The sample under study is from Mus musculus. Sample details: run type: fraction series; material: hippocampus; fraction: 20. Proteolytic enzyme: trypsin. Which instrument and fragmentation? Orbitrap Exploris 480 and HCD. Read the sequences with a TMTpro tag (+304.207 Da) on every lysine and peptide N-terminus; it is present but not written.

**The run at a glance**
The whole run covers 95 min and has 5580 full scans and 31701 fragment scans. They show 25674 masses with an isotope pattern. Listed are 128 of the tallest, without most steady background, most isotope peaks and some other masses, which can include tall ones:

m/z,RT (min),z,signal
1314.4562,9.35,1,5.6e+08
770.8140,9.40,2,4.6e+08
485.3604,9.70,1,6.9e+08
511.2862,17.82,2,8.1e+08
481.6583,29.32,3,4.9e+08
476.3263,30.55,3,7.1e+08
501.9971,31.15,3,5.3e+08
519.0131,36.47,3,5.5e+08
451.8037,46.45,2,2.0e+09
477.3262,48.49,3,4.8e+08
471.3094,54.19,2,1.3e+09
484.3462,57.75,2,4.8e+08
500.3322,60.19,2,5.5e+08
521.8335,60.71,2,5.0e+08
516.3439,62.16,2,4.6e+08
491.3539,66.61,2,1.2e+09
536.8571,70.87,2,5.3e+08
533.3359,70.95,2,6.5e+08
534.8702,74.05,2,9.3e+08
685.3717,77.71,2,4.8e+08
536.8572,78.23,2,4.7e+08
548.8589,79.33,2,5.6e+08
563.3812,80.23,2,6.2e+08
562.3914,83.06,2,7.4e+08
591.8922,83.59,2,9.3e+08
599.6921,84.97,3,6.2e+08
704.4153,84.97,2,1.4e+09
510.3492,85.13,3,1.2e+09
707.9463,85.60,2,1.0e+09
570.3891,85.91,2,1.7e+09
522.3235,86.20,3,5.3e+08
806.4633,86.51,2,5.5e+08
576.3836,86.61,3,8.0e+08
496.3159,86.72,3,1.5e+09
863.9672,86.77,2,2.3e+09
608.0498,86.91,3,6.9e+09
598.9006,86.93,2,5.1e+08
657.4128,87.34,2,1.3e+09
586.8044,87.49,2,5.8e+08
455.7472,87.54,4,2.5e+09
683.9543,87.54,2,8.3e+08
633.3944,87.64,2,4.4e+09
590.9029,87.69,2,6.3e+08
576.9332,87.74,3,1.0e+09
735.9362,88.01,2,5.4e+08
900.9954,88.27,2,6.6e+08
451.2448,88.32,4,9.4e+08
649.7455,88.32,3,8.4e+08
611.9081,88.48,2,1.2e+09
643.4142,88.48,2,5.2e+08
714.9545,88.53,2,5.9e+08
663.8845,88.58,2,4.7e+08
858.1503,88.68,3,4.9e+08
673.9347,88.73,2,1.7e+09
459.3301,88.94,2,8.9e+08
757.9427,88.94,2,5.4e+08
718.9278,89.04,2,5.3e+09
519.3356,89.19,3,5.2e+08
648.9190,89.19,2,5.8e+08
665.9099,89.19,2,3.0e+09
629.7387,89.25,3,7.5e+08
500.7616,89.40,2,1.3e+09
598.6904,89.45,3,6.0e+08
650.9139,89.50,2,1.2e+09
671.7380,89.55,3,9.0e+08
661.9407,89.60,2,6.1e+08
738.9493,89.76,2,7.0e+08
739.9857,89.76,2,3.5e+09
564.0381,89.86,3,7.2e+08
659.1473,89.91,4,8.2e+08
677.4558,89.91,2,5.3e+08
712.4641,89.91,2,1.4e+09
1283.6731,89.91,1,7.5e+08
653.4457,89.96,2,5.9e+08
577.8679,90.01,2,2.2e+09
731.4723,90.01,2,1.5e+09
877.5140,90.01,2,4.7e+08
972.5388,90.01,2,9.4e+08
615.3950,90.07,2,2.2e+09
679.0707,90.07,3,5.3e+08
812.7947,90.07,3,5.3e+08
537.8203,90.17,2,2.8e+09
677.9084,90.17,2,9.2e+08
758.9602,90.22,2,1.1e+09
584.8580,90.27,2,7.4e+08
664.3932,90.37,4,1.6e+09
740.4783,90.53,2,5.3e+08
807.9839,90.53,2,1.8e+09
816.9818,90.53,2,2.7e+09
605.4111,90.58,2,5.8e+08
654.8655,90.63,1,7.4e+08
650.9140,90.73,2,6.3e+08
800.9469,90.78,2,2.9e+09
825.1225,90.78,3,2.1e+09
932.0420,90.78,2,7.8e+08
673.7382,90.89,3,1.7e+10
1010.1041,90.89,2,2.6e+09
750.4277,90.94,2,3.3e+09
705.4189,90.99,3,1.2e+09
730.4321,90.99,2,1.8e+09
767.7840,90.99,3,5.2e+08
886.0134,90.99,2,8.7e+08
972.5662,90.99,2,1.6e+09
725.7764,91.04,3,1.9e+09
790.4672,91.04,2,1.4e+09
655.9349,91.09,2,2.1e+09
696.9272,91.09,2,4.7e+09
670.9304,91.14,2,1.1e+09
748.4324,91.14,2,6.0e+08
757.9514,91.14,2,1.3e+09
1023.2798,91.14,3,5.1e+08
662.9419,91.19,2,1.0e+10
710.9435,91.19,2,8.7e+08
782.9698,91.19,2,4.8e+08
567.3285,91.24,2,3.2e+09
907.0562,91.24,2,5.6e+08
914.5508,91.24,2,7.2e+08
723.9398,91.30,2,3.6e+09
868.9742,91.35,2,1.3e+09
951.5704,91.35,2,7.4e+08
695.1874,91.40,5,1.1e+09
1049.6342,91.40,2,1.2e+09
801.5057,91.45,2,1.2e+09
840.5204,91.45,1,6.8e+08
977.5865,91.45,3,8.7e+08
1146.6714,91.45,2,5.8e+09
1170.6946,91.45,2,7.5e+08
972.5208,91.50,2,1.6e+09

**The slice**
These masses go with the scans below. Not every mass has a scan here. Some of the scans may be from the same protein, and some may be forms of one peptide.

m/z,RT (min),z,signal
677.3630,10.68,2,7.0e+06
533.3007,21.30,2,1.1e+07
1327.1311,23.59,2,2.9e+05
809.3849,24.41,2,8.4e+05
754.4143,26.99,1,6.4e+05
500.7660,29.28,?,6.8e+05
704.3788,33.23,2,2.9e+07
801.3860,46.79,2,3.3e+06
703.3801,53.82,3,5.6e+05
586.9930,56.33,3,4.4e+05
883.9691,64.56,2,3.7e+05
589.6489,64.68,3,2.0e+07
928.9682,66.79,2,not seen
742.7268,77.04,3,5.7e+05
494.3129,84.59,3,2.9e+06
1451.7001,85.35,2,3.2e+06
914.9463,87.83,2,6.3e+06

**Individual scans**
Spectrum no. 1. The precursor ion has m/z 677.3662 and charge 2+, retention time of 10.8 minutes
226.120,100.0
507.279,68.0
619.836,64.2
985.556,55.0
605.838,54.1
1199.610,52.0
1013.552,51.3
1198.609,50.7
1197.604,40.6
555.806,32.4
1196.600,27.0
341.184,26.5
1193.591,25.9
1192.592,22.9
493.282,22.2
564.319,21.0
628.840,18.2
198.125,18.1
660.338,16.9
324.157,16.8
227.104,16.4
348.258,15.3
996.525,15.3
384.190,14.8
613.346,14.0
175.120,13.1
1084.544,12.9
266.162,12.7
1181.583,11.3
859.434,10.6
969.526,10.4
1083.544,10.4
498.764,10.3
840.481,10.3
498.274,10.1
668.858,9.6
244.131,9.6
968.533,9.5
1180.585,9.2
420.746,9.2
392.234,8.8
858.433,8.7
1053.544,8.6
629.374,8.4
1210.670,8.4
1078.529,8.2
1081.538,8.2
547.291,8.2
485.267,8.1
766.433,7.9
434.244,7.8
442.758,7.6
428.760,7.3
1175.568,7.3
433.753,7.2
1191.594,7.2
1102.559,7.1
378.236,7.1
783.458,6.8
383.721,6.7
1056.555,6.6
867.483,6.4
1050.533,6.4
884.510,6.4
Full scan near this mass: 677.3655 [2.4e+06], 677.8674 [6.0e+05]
Best match: RQGHTEPQP - 0.98
Source protein: Cytosolic acyl coenzyme A thioester hydrolase (Acot7, Q91V12)
Fragment annotation:
ion	m/z
y2-H2O	226.120
y2-NH3	227.104
y2	244.131
y3-NH3	324.157
y3	341.184
b4-NH3++	383.721
b4++	392.234
b5-H2O++	433.753
b5-NH3++	434.244
b5++	442.758
b6-H2O++	498.274
b6-NH3++	498.764
b6++	507.279
b7-NH3++	547.291
b7++	555.806
b8++	619.836
b3-NH3	629.374
p-NH3++	668.858
b4-NH3	766.433
b4	783.458
b5-NH3	867.483
b5	884.510
a6	985.556
b6-NH3	996.525
b6	1013.552

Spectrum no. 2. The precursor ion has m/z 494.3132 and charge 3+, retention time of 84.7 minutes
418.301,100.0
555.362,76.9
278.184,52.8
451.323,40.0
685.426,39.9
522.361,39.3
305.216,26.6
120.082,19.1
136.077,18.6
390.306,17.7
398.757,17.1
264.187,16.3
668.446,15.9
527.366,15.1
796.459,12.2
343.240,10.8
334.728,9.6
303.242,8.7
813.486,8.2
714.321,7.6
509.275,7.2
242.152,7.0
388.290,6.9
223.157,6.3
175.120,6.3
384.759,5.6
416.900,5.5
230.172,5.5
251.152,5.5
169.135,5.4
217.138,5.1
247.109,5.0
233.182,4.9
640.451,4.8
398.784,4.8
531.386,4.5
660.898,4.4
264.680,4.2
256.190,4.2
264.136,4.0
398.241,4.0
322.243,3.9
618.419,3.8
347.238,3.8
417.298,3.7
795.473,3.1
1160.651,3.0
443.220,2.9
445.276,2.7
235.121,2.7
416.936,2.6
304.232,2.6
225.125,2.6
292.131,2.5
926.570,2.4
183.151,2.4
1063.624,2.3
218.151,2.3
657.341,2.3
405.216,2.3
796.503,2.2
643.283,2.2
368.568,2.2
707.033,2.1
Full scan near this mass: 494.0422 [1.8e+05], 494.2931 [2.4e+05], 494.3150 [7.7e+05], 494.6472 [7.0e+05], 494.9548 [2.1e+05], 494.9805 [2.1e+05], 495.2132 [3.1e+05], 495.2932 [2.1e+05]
Best match: IHLQYAK - 0.99
Source protein: WD repeat-containing protein 19 (Wdr19, Q3UGF1)
Fragment annotation:
ion	m/z
imm. Y	136.077
int. HL-CO	223.157
int. LQ	242.152
int. HL	251.152
int. QY-CO	264.136
b2++	278.184
int. QY	292.131
tag ion	305.216
b3++	334.728
a1	390.306
b4++	398.757
int. LQY	405.216
b1	418.301
y1	451.323
y2	522.361
a2	527.366
b2	555.362
a3	640.451
b3	668.446
y3	685.426
y4-H2O	795.473
y4-NH3	796.459
b4	796.503
y4	813.486
y5	926.570
y6	1063.624

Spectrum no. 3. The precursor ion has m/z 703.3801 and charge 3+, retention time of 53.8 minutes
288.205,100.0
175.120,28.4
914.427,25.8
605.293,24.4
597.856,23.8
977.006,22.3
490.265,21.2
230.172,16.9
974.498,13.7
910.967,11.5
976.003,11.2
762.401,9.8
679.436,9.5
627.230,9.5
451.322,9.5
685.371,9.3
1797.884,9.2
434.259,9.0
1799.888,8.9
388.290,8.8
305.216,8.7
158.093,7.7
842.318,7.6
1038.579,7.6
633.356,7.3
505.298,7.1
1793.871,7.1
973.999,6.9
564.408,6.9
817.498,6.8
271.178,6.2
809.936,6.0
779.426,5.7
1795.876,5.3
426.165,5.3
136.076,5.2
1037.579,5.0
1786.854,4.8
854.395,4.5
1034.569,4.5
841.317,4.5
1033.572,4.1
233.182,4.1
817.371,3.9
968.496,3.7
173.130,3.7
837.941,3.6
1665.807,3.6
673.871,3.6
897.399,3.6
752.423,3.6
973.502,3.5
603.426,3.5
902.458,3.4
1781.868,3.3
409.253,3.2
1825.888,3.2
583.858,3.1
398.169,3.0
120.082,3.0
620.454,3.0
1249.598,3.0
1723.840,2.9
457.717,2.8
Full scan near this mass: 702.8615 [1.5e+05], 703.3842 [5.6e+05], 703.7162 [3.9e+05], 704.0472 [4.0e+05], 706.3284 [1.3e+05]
Best match: EAQEKPPDDSDLR - 0.99
Source protein: Rho GTPase-activating protein 18 (Arhgap18, Q8K0Q5)
Fragment annotation:
ion	m/z
y1-NH3	158.093
y1	175.120
y2-NH3	271.178
y2	288.205
tag ion	305.216
b1	434.259
y8++	457.717
y4	490.265
b2	505.298
b5++	597.856
y5	605.293
int. PPDDSD	627.230
b3	633.356
y9++	673.871
b8++	752.423
b4	762.401
b9++	809.936
y7	817.371
y12++	837.941
y8-NH3	897.399
b11-NH3++	902.458
b11++	910.967
y8	914.427

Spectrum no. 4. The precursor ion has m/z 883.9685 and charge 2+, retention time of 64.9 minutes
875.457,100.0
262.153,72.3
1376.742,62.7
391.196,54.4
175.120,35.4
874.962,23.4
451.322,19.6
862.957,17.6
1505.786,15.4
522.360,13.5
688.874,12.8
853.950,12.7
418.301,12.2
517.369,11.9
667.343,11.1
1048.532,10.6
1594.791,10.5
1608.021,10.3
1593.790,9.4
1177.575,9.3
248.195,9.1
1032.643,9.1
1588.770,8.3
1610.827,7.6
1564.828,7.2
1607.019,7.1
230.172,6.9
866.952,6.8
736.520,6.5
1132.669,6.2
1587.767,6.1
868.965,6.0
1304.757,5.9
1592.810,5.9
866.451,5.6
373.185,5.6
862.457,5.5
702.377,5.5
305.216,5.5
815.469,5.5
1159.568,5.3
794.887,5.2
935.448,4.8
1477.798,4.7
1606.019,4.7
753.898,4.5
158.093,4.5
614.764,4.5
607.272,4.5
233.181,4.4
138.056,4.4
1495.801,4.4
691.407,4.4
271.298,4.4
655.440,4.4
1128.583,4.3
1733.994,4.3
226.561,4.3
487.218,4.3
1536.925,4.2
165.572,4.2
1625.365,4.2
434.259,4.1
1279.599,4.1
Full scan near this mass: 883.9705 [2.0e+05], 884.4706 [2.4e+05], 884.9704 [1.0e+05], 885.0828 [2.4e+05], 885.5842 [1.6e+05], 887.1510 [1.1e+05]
Best match: EREIQSITDESR - 0.99
Source protein: Solute carrier family 12 member 5 (Slc12a5, Q91V14)
Fragment annotation:
ion	m/z
y1-NH3	158.093
y1	175.120
y2	262.153
tag ion	305.216
y3-H2O	373.185
y3	391.196
b1	434.259
y5	607.272
y11++	667.343
b9++	688.874
a3	691.407
b3-NH3	702.377
b4-NH3	815.469
p-H2O++	874.962
p-NH3++	875.457
y8	935.448
y9	1048.532
y10-H2O	1159.568
y10	1177.575
b9	1376.742
a10	1477.798
b10	1505.786
a11	1564.828
b11	1592.810

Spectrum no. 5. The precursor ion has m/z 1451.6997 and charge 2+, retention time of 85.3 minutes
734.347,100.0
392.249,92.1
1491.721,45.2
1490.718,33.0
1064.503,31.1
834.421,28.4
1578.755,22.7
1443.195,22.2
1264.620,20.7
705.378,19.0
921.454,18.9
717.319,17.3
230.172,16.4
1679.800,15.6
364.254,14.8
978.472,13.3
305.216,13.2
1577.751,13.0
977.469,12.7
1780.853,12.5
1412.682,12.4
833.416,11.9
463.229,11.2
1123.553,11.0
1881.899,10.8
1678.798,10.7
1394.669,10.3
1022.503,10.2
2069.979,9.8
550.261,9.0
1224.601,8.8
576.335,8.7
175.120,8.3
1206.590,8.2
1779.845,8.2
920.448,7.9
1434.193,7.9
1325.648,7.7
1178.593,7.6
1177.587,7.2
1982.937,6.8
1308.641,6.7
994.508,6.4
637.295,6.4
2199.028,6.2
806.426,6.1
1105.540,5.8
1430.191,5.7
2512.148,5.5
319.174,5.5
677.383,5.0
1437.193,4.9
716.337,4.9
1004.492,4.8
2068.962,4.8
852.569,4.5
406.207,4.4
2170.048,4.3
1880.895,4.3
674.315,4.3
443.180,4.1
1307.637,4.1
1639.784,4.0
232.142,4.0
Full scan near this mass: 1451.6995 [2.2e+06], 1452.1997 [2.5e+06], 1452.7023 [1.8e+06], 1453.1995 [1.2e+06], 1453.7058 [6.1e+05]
Best match: SPSEESTTTTSPESISGSVPSSGSSGR - 0.99
Source protein: UV excision repair protein RAD23 homolog A (Rad23a, P54726)
Fragment annotation:
ion	m/z
y1	175.120
y2	232.142
tag ion	305.216
y3	319.174
a1	364.254
b1	392.249
y4	406.207
int. PSEE	443.180
y5	463.229
y6	550.261
b3	576.335
y7	637.295
a4	677.383
b4	705.378
y8-H2O	716.337
y8-NH3	717.319
y8	734.347
a5	806.426
y9	833.416
b5	834.421
y10	920.448
b6	921.454
y11	977.469
y11 13C	978.472
a7	994.508
b7-H2O	1004.492
b7	1022.503
y12	1064.503
b8-H2O	1105.540
b8	1123.553
y13	1177.587
y13 13C	1178.593
b9-H2O	1206.590
b9	1224.601
y14	1264.620
b10-H2O	1307.637
b10	1325.648
b11-H2O	1394.669
b11	1412.682
p-NH3++	1443.195
y16	1490.718
b12-H2O	1491.721
y17	1577.751
y17 13C	1578.755
y18	1678.798
y18 13C	1679.800
y19	1779.845
y19 13C	1780.853
y20	1880.895
b17	1982.937
y22	2068.962
b18	2069.979

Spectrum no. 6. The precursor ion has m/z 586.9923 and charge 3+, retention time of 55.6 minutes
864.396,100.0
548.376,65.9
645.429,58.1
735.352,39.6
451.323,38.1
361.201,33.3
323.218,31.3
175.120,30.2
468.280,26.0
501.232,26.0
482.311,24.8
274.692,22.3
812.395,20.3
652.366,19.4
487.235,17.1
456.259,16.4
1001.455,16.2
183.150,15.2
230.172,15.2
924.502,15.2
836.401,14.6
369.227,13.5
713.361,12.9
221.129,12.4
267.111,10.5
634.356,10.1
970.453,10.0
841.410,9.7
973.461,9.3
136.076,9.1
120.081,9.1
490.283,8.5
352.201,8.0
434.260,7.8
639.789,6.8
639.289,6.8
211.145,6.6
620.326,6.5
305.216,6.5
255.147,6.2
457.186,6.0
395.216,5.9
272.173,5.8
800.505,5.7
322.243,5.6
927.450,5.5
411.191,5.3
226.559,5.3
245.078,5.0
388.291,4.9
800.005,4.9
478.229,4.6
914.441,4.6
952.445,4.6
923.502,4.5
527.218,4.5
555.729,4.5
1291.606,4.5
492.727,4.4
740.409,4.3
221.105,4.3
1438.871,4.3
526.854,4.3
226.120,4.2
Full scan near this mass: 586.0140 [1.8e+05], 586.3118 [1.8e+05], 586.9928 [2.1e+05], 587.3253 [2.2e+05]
Best match: EGEDEHLPPK - 0.99
Source protein: CXADR-like membrane protein (Clmp, Q8R373)
Fragment annotation:
ion	m/z
int. LP-CO	183.150
int. LP	211.145
int. ED	245.078
int. EH	267.111
y2++	274.692
tag ion	305.216
y3++	323.218
b1	434.260
y1	451.323
b6++	501.232
y2	548.376
b3	620.326
y3	645.429
b4	735.352
a5	836.401
b5	864.396
a6	973.461
b6	1001.455

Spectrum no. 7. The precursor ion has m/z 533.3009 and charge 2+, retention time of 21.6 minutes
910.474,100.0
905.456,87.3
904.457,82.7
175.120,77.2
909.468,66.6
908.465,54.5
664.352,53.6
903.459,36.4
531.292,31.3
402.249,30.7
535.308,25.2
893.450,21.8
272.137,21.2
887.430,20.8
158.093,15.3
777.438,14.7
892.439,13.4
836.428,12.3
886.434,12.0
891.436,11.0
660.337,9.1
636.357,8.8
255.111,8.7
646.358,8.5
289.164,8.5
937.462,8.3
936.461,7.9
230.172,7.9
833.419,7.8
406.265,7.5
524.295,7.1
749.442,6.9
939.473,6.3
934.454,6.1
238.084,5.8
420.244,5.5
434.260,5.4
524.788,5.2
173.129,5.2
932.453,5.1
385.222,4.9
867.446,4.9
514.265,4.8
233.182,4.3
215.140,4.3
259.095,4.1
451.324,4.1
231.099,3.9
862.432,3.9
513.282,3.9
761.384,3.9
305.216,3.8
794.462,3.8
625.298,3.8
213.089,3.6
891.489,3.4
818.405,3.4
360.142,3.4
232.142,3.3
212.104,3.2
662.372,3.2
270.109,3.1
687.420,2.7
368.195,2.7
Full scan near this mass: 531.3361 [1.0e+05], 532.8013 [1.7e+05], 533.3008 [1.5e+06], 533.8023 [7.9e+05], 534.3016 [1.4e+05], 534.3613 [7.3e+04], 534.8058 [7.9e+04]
Best match: TETTPGR - 0.90
Source protein: Uncharacterized protein (Gm10518, Q3V0X8)
Fragment annotation:
ion	m/z
y1-NH3	158.093
y1	175.120
y2	232.142
tag ion	305.216
b1	406.265
y5-H2O	513.282
y5-NH3	514.265
p-H2O++	524.295
p-NH3++	524.788
y5	531.292
b2	535.308
b3	636.357
y6	660.337
b6	891.489

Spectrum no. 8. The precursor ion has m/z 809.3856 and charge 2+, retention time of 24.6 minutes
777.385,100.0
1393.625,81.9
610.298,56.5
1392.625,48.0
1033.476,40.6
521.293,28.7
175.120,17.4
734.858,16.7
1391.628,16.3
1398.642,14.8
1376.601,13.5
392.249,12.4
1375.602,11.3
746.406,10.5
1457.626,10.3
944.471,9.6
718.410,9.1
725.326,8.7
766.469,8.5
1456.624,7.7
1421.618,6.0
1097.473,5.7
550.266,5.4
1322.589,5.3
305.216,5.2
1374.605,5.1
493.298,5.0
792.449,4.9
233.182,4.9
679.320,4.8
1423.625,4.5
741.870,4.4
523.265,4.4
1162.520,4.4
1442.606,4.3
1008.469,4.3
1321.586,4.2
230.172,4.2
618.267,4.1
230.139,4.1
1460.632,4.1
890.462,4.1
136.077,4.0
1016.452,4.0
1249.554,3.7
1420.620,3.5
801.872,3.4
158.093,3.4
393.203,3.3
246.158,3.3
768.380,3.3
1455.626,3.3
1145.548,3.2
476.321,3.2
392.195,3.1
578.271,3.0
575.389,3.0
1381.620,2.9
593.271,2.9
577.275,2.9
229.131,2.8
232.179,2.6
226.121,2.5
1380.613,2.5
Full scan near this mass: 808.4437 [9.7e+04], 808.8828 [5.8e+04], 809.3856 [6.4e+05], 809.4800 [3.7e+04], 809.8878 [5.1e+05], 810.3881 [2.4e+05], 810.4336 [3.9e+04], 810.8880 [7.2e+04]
Best match: SEPQM[+15.9949]DSNYAR - 0.99
Source protein: Myocardin-related transcription factor B (Mrtfb, P59759)
Fragment annotation:
ion	m/z
imm. Y	136.077
y1-NH3	158.093
y1	175.120
y2-NH3	229.131
y2	246.158
tag ion	305.216
y3-NH3	392.195
b1	392.249
a2	493.298
b2	521.293
y4	523.265
y5-NH3	593.271
y5	610.298
a4	718.410
y6	725.326
b4	746.406
p-CH4SO++	777.385
b6-CH4SO	944.471
b6	1008.469
y9-CH4SO	1033.476
y9	1097.473
b8-CH4SO	1145.548
y10-CH4SO	1162.520

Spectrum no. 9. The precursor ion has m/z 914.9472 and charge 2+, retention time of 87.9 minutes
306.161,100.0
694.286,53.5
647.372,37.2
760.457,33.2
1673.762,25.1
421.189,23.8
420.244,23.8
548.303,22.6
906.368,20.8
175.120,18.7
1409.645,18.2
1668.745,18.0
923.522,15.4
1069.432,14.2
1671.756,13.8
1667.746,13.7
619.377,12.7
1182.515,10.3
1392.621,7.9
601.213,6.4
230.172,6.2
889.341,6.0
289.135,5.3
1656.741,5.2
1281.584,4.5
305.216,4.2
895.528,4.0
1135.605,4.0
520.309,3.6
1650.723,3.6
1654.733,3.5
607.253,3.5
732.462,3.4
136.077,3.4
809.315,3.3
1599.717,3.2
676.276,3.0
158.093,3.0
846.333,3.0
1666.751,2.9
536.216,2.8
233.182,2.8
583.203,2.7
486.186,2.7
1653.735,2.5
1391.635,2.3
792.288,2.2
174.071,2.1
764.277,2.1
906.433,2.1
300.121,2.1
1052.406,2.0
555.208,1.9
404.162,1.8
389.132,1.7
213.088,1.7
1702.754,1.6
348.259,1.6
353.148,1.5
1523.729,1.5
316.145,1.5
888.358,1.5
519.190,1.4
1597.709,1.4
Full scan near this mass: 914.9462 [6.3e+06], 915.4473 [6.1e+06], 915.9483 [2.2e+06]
Best match: DQVIYPDSADDMR - 0.99
Source protein: ATP-binding cassette sub-family D member 2 (Abcd2, Q61285)
Fragment annotation:
ion	m/z
imm. Y	136.077
y1-NH3	158.093
y1	175.120
int. PD	213.088
y2-NH3	289.135
int. PDS	300.121
tag ion	305.216
y2	306.161
int. DSAD	389.132
y3-NH3	404.162
b1	420.244
y3	421.189
int. PDSAD	486.186
y4-NH3	519.190
a2	520.309
y4	536.216
b2	548.303
int. PDSADD	601.213
y5	607.253
a3	619.377
b3	647.372
y6-H2O	676.276
y6	694.286
a4	732.462
b4	760.457
y7-NH3	792.288
y7	809.315
y8-H2O	888.358
y8-NH3	889.341
a5	895.528
y8	906.368
p-NH3++	906.433
b5	923.522
y9-NH3	1052.406
y9	1069.432
b7	1135.605
y10	1182.515
y11	1281.584
y12-H2O	1391.635
y12-NH3	1392.621
y12	1409.645
b11	1523.729

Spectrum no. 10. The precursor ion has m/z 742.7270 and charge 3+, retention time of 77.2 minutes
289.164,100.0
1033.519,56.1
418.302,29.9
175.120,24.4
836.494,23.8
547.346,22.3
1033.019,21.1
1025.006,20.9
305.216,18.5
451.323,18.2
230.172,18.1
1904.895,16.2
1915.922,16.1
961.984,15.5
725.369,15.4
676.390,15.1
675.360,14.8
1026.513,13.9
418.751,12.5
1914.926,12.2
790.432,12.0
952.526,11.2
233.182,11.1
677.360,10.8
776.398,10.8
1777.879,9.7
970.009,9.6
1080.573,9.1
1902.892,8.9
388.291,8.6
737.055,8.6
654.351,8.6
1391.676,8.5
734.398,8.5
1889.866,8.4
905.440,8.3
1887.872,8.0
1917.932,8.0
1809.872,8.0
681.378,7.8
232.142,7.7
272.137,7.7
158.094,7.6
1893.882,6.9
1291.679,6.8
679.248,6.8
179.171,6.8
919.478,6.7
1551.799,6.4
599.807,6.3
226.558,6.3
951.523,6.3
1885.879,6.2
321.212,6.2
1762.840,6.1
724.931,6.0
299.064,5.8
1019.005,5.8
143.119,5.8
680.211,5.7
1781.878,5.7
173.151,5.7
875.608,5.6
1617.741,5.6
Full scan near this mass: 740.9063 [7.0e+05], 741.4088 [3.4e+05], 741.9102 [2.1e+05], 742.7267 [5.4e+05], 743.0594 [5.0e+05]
Best match: LEENENLEDKDGGR - 0.99
Source protein: AT-rich interactive domain-containing protein 4B (Arid4b, A2CG63)
Fragment annotation:
ion	m/z
y1-NH3	158.094
y1	175.120
y2	232.142
y3-NH3	272.137
y3	289.164
tag ion	305.216
b1	418.302
y5++	418.751
b2	547.346
y9++	654.351
b3	676.390
p-NH3+++	737.055
b4	790.432
y5	836.494
b5	919.478
y6	951.523
b6	1033.519
y7	1080.573

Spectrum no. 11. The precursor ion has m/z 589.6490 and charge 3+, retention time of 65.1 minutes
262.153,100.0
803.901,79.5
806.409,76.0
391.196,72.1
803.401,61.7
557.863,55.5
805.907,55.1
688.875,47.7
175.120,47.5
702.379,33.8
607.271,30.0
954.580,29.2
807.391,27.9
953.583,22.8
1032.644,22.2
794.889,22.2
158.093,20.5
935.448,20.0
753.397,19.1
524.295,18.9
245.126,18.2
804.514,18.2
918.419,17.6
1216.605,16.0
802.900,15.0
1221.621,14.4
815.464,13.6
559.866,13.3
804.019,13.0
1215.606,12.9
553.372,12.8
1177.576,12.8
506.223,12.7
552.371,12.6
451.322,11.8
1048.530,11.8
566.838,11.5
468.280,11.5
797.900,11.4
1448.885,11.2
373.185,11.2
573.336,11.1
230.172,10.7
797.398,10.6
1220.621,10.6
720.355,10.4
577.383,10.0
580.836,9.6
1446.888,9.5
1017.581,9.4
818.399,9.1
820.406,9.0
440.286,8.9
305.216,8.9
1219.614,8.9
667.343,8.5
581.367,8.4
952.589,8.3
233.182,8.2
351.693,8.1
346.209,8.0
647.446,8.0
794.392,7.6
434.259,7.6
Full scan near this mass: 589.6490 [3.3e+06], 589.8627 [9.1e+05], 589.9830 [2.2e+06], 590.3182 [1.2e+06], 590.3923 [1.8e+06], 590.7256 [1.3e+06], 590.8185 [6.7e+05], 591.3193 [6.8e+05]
Same neutral mass as scan 4, at another charge and at about the same time. The peaks in common include that scan's y1, y2, y3, y5, y8, y9, y10 and y11++.
Best match: EREIQSITDESR - 0.99
Source protein: Solute carrier family 12 member 5 (Slc12a5, Q91V14)
Fragment annotation:
ion	m/z
y1-NH3	158.093
y1	175.120
y2-NH3	245.126
y2	262.153
tag ion	305.216
b3-NH3++	351.693
y3-H2O	373.185
y3	391.196
b1	434.259
y4	506.223
b6++	524.295
b2-NH3	573.336
b7++	580.836
y5	607.271
y11++	667.343
b9++	688.875
b3-NH3	702.379
y6	720.355
b10++	753.397
y7	807.391
b4-NH3	815.464
y8-NH3	918.419
y8	935.448
y9	1048.530
y10	1177.576

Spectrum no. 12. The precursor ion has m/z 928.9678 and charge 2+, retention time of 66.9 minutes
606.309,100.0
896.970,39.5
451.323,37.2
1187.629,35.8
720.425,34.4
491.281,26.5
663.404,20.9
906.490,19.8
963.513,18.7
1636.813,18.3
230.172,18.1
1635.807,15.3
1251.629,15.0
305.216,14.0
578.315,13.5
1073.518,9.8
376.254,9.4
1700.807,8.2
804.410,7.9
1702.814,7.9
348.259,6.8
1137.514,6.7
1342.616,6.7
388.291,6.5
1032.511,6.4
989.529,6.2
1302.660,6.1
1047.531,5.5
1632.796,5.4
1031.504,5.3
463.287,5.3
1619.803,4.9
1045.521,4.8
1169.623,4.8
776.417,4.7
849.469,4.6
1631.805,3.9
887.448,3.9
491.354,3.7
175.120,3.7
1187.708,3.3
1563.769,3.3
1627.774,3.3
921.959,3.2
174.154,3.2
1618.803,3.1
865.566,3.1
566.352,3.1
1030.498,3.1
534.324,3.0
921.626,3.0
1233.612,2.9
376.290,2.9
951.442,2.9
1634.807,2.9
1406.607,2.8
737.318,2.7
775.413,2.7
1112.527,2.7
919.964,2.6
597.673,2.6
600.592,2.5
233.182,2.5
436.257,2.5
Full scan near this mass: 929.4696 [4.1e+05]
Best match: ADDPTM[+15.9949]GEGPDK - 0.99
Source protein: Syntaxin-binding protein 1 (Stxbp1, O08599)
Fragment annotation:
ion	m/z
tag ion	305.216
a1	348.259
b1	376.254
y1	451.323
a2	463.287
b2	491.281
y2	566.352
a3	578.315
b3	606.309
y3	663.404
y4	720.425
a5	776.417
b5	804.410
y5	849.469
b6-CH4SO	887.448
p-CH4SO++	896.970
y6	906.490
p-H2O++	919.964
b6	951.442
y7-CH4SO	989.529
b8-CH4SO	1073.518
b8	1137.514
y9-CH4SO	1187.629
y9-H2O	1233.612
y9	1251.629
y10-CH4SO	1302.660
b11-CH4SO	1342.616
b11	1406.607

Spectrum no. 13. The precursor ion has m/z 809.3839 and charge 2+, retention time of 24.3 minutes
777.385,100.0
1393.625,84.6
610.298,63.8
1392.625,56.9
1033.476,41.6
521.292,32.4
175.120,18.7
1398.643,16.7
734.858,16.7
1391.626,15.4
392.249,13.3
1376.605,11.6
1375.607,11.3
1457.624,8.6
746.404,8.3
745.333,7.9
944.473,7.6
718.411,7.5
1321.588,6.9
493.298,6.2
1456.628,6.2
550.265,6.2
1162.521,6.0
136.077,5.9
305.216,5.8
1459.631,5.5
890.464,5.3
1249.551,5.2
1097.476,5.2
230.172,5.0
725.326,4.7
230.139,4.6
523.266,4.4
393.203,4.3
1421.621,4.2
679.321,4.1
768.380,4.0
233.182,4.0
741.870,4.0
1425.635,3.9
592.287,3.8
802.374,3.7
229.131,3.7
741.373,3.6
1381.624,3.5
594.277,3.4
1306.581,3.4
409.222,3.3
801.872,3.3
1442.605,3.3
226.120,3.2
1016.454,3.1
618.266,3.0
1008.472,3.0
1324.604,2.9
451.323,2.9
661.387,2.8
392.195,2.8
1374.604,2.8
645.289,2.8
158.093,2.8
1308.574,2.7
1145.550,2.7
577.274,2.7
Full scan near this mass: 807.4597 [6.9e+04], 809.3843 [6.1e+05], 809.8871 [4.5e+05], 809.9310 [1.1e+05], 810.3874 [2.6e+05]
The same precursor as scan 8 and at about the same time. Shared peaks include that scan's b2, b4, b6, y1, y4, y5, y6 and y9.
Best match: SEPQM[+15.9949]DSNYAR - 0.99
Source protein: Myocardin-related transcription factor B (Mrtfb, P59759)
Fragment annotation:
ion	m/z
imm. Y	136.077
y1-NH3	158.093
y1	175.120
y2-NH3	229.131
tag ion	305.216
y3-NH3	392.195
b1	392.249
y3	409.222
a2	493.298
b2	521.292
y4	523.266
y5-H2O	592.287
y5	610.298
a4	718.411
y6	725.326
b4	746.404
p-CH4SO++	777.385
b6-CH4SO	944.473
b6	1008.472
y9-CH4SO	1033.476
y9	1097.476
b8-CH4SO	1145.550
y10-CH4SO	1162.521
b10-H2O	1425.635

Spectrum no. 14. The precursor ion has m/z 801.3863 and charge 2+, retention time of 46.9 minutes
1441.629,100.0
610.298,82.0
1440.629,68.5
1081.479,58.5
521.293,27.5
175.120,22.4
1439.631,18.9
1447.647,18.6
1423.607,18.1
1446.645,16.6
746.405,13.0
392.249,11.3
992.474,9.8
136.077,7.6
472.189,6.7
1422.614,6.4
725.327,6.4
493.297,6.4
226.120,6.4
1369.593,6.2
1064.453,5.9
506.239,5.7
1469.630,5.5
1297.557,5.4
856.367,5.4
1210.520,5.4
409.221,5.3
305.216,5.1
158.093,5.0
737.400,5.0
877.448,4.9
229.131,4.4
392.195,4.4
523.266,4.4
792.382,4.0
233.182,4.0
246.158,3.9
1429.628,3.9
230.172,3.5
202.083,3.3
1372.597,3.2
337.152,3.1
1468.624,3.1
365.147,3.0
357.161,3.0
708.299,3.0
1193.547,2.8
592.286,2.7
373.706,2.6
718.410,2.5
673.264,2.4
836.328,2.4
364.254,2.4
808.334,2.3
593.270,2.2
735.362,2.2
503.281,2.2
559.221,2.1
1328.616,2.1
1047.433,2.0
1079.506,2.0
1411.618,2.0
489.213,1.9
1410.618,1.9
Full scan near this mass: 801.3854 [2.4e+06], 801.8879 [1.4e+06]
Against scan 13, the neutral mass is about 16.00 Da lighter. Recurring here: that scan's b1, b2, b4, y1, y3, y4, y5 and y6. Moved by the same mass: scan 13's b6 to 992.474, y9 to 1081.479.
Best match: SEPQMDSNYAR - 0.99
Source protein: Myocardin-related transcription factor B (Mrtfb, P59759)
Fragment annotation:
ion	m/z
imm. Y	136.077
y1-NH3	158.093
y1	175.120
int. SN	202.083
int. PQ	226.120
y2-NH3	229.131
y2	246.158
tag ion	305.216
int. PQM	357.161
a1	364.254
int. SNY	365.147
y3-NH3	392.195
b1	392.249
y3	409.221
int. PQMD	472.189
a2	493.297
b2-H2O	503.281
y4-NH3	506.239
b2	521.293
y4	523.266
int. PQMDS	559.221
y5-H2O	592.286
y5-NH3	593.270
y5	610.298
int. PQMDSN	673.264
y6-NH3	708.299
a4	718.410
y6	725.327
b4	746.405
p-H2O++	792.382
y7	856.367
b5	877.448
b6	992.474
y9-NH3	1064.453
b7	1079.506
y9	1081.479
b8	1193.547
y10	1210.520
b10-NH3	1410.618
b10-NH3 13C	1411.618

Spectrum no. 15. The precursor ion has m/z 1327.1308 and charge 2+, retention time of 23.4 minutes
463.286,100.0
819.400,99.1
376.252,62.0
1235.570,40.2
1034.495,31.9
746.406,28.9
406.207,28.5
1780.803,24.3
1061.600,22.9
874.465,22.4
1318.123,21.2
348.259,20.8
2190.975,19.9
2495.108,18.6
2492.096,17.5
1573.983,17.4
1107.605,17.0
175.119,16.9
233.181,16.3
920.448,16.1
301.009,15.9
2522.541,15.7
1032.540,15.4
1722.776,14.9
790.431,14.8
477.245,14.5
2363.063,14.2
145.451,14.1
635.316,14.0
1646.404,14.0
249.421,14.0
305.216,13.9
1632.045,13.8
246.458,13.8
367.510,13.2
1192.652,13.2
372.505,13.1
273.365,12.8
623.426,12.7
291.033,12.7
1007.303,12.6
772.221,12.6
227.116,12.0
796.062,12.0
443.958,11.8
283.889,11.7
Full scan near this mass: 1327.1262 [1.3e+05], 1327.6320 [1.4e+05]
Best match: ASPGEQGTGGGSQGGSGGTPSGTAGSSR - 0.99
Source protein: SNF-related serine/threonine-protein kinase (Snrk, Q8VDU5)
Fragment annotation:
ion	m/z
y1	175.119
tag ion	305.216
a1	348.259
b1	376.252
y4	406.207
b2	463.286
y5	477.245
y7	635.316
b5	746.406
y9	819.400
b6	874.465
y10	920.448
b8	1032.540
y12	1034.495
y15	1235.570
p-H2O++	1318.123
y21	1722.776
y26	2190.975

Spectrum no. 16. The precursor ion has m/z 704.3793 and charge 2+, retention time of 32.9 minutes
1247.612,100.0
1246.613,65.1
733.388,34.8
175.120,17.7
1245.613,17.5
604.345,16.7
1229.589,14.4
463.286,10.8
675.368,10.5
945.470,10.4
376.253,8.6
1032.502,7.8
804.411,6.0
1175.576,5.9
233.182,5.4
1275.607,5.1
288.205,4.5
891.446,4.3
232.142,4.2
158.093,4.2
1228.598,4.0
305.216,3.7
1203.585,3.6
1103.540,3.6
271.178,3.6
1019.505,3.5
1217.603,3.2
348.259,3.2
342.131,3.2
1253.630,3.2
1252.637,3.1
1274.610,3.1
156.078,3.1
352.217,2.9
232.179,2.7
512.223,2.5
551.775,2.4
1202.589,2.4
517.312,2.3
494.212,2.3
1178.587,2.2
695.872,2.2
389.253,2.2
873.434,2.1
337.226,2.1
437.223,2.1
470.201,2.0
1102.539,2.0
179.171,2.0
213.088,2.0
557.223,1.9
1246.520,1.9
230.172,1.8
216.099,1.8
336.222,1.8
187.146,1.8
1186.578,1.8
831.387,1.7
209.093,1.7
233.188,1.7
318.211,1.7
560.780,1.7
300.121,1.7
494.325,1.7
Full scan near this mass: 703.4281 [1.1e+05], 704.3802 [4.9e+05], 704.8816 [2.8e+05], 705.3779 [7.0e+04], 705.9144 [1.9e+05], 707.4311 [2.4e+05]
Best match: ASPDESQTLR - 0.99
Source protein: Disks large-associated protein 1 (Dlgap1, Q9D415)
Fragment annotation:
ion	m/z
y1-NH3	158.093
y1	175.120
y2-NH3	271.178
y2	288.205
int. SPD	300.121
tag ion	305.216
int. PDE	342.131
a1	348.259
b1	376.253
y3	389.253
b2	463.286
y4	517.312
int. PDESQ	557.223
y5	604.345
b4	675.368
y6	733.388
b5	804.411
y7-NH3	831.387
b6-H2O	873.434
b6	891.446
y8	945.470
b7	1019.505
y9	1032.502
b8-H2O	1102.539

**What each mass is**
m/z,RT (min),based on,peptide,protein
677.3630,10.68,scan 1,RQGHTEPQP,Acot7
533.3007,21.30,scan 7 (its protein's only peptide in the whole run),TETTPGR,Uncharacterized protein (Q3V0X8) (rests on one peptide)
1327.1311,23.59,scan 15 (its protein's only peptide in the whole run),ASPGEQGTGGGSQGGSGGTPSGTAGSSR,Snrk (rests on one peptide)
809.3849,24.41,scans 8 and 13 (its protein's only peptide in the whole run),SEPQM[+15.9949]DSNYAR,Mrtfb (rests on one peptide)
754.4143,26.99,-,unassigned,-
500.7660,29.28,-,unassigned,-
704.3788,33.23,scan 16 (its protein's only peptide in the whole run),ASPDESQTLR,Dlgap1 (rests on one peptide)
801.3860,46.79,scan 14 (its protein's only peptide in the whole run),SEPQMDSNYAR,Mrtfb (rests on one peptide)
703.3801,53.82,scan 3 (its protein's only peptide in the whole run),EAQEKPPDDSDLR,Arhgap18 (rests on one peptide)
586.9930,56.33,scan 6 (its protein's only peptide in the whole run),EGEDEHLPPK,Clmp (rests on one peptide)
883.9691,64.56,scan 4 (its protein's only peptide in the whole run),EREIQSITDESR,Slc12a5 (rests on one peptide)
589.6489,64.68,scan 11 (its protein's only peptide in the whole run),EREIQSITDESR,Slc12a5 (rests on one peptide)
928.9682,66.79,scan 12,ADDPTM[+15.9949]GEGPDK,Stxbp1
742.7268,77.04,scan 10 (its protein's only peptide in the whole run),LEENENLEDKDGGR,Arid4b (rests on one peptide)
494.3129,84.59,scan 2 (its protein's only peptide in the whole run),IHLQYAK,Wdr19 (rests on one peptide)
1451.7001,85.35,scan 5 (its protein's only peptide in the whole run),SPSEESTTTTSPESISGSVPSSGSSGR,Rad23a (rests on one peptide)
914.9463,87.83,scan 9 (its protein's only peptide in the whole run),DQVIYPDSADDMR,Abcd2 (rests on one peptide)